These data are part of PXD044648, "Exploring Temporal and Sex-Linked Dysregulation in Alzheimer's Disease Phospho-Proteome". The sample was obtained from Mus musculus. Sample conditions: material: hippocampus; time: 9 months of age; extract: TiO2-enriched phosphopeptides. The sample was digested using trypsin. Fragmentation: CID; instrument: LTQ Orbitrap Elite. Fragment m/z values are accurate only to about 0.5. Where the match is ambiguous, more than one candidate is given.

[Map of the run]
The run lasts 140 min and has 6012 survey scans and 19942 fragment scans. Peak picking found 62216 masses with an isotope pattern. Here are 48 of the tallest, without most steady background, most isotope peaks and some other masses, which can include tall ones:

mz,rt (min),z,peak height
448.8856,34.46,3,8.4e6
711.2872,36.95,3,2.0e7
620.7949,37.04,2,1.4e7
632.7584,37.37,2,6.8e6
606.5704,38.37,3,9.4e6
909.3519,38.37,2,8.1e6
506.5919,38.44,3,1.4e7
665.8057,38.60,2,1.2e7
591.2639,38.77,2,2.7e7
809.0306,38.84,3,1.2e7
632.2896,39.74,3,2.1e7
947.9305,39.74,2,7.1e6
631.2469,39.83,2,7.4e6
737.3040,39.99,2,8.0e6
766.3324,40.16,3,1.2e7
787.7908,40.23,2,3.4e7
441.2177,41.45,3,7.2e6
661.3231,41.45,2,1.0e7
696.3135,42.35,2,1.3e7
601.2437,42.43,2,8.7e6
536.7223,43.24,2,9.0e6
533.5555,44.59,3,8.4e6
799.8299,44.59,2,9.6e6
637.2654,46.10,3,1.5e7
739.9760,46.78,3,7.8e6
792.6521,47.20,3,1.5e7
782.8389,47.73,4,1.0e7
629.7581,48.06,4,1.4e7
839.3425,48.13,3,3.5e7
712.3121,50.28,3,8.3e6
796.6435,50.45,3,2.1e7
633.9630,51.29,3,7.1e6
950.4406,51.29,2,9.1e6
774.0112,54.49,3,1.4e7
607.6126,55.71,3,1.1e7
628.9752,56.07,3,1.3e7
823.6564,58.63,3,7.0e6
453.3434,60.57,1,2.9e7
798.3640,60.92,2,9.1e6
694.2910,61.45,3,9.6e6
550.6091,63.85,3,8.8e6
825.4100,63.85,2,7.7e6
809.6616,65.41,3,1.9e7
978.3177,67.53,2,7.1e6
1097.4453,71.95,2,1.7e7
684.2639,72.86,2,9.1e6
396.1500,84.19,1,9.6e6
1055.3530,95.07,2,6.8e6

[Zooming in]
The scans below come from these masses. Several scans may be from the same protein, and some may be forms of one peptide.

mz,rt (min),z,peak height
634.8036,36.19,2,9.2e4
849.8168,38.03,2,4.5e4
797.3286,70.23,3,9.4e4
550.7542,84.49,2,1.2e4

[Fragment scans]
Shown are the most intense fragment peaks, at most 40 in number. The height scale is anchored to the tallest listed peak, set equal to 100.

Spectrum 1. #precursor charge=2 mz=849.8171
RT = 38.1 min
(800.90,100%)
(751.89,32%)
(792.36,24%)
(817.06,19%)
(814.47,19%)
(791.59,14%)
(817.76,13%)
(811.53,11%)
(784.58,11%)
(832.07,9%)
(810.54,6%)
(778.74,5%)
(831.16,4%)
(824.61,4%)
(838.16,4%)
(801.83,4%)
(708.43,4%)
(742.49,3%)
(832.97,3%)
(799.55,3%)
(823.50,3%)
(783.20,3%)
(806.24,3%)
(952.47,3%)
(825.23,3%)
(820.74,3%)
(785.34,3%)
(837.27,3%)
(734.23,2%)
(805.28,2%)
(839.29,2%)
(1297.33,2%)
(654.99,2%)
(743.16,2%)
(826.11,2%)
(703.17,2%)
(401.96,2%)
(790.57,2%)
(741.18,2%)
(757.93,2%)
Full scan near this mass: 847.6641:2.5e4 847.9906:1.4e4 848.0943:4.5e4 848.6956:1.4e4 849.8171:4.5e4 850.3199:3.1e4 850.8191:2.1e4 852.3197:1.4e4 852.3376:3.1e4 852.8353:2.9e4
Peptide matches:
1) TGNESGSNLS[Phospho]DS[Phospho]GSVK (30%)
2) TGNESGSNLS[Phospho]DSGS[Phospho]VK (25%)
3) TGNESGSNLSDS[Phospho]GS[Phospho]VK (25%)
Positional isomers that this scan does not fully resolve.
Interpreted peaks (top candidate):
401.96  b4
741.18  y7-H3PO4
800.90  parent-H3PO4²⁺
952.47  y8
1297.33  y12

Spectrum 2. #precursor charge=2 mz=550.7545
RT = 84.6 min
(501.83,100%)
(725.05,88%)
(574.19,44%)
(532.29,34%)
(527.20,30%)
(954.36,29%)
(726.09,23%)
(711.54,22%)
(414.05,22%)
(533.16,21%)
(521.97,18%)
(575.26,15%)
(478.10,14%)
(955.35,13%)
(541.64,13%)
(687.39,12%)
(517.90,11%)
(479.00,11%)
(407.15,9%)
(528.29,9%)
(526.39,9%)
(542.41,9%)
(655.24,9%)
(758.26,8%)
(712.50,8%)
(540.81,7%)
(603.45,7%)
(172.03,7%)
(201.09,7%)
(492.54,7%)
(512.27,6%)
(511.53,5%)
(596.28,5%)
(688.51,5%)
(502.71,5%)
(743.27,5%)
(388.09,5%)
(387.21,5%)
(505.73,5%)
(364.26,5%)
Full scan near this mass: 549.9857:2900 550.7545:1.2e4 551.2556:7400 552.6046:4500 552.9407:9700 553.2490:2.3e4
Peptide matches:
1) [Acetyl]-GDQALS[Phospho]FLK (99%)
Interpreted peaks:
407.15  y3
414.05  b4
501.83  parent-H3PO4²⁺
527.20  b5
528.29  b5 13C
541.64  parent-H2O²⁺
574.19  y4
575.26  y4 13C
596.28  b6-H3PO4
687.39  y5
688.51  y5 13C
743.27  b7-H3PO4
758.26  y6
954.36  b8
955.35  b8 13C

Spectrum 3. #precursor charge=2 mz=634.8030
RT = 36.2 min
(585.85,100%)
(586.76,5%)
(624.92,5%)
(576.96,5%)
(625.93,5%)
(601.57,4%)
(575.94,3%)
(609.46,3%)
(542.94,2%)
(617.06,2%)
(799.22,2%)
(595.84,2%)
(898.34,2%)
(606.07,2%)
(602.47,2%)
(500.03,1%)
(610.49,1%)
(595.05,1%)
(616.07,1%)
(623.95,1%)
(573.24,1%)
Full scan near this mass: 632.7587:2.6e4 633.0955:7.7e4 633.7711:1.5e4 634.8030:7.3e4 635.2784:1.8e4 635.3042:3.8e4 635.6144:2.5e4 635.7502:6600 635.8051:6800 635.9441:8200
Peptide matches:
1) LAADVGKGSS[Phospho]QR (45%)
2) LAADVGKGS[Phospho]SQR (40%)
Positional isomers that this scan does not fully resolve.
Interpreted peaks (top candidate):
542.94  y10²⁺
585.85  parent-H3PO4²⁺

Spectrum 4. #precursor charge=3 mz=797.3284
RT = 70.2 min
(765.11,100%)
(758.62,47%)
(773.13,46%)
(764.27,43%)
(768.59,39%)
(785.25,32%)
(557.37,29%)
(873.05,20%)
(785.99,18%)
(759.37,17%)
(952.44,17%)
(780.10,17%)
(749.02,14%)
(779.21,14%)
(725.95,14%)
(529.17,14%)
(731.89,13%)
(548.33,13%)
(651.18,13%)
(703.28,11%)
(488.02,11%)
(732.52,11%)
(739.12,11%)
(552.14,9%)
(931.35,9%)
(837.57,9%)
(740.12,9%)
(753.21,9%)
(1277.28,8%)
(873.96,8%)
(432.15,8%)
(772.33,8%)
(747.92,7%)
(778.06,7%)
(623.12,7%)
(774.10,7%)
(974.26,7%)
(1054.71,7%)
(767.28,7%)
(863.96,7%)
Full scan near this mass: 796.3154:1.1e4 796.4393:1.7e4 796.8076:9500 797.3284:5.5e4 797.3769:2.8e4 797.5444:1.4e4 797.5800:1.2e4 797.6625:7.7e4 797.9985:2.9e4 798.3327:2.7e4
Peptide matches:
1) SDDGLS[Phospho]AASS[Phospho]PEPGTSELPGDLK (30%)
2) S[Phospho]DDGLSAASS[Phospho]PEPGTSELPGDLK (25%)
3) SDDGLSAAS[Phospho]S[Phospho]PEPGTSELPGDLK (10%)
Positional isomers that this scan does not fully resolve.
Interpreted peaks (top candidate):
432.15  y4
488.02  b5
529.17  y5
548.33  y11-H2O²⁺
557.37  y11²⁺
725.95  b7
753.21  y7-H2O
765.11  parent-H3PO4³⁺
779.21  b8-H2O
931.35  b18²⁺
1277.28  b12

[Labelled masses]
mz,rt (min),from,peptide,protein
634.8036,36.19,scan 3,LAADVGKGSS[Phospho]QR (site uncertain),Slc25a4
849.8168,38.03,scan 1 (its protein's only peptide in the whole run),TGNESGSNLS[Phospho]DS[Phospho]GSVK (only a guess),"Clip2, if the peptide is right (rests on one peptide)"
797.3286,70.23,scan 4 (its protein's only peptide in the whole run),SDDGLS[Phospho]AASS[Phospho]PEPGTSELPGDLK (only a guess),"Bcl11b, if the peptide is right (rests on one peptide)"
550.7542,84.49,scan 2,[Acetyl]-GDQALS[Phospho]FLK,Slc25a4

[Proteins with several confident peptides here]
- Scans 2 and 3: 2 peptides of ADP/ATP translocase 1 (Slc25a4, P48962). These scans cover residues 2-10 and 141-152 of its 298 residues.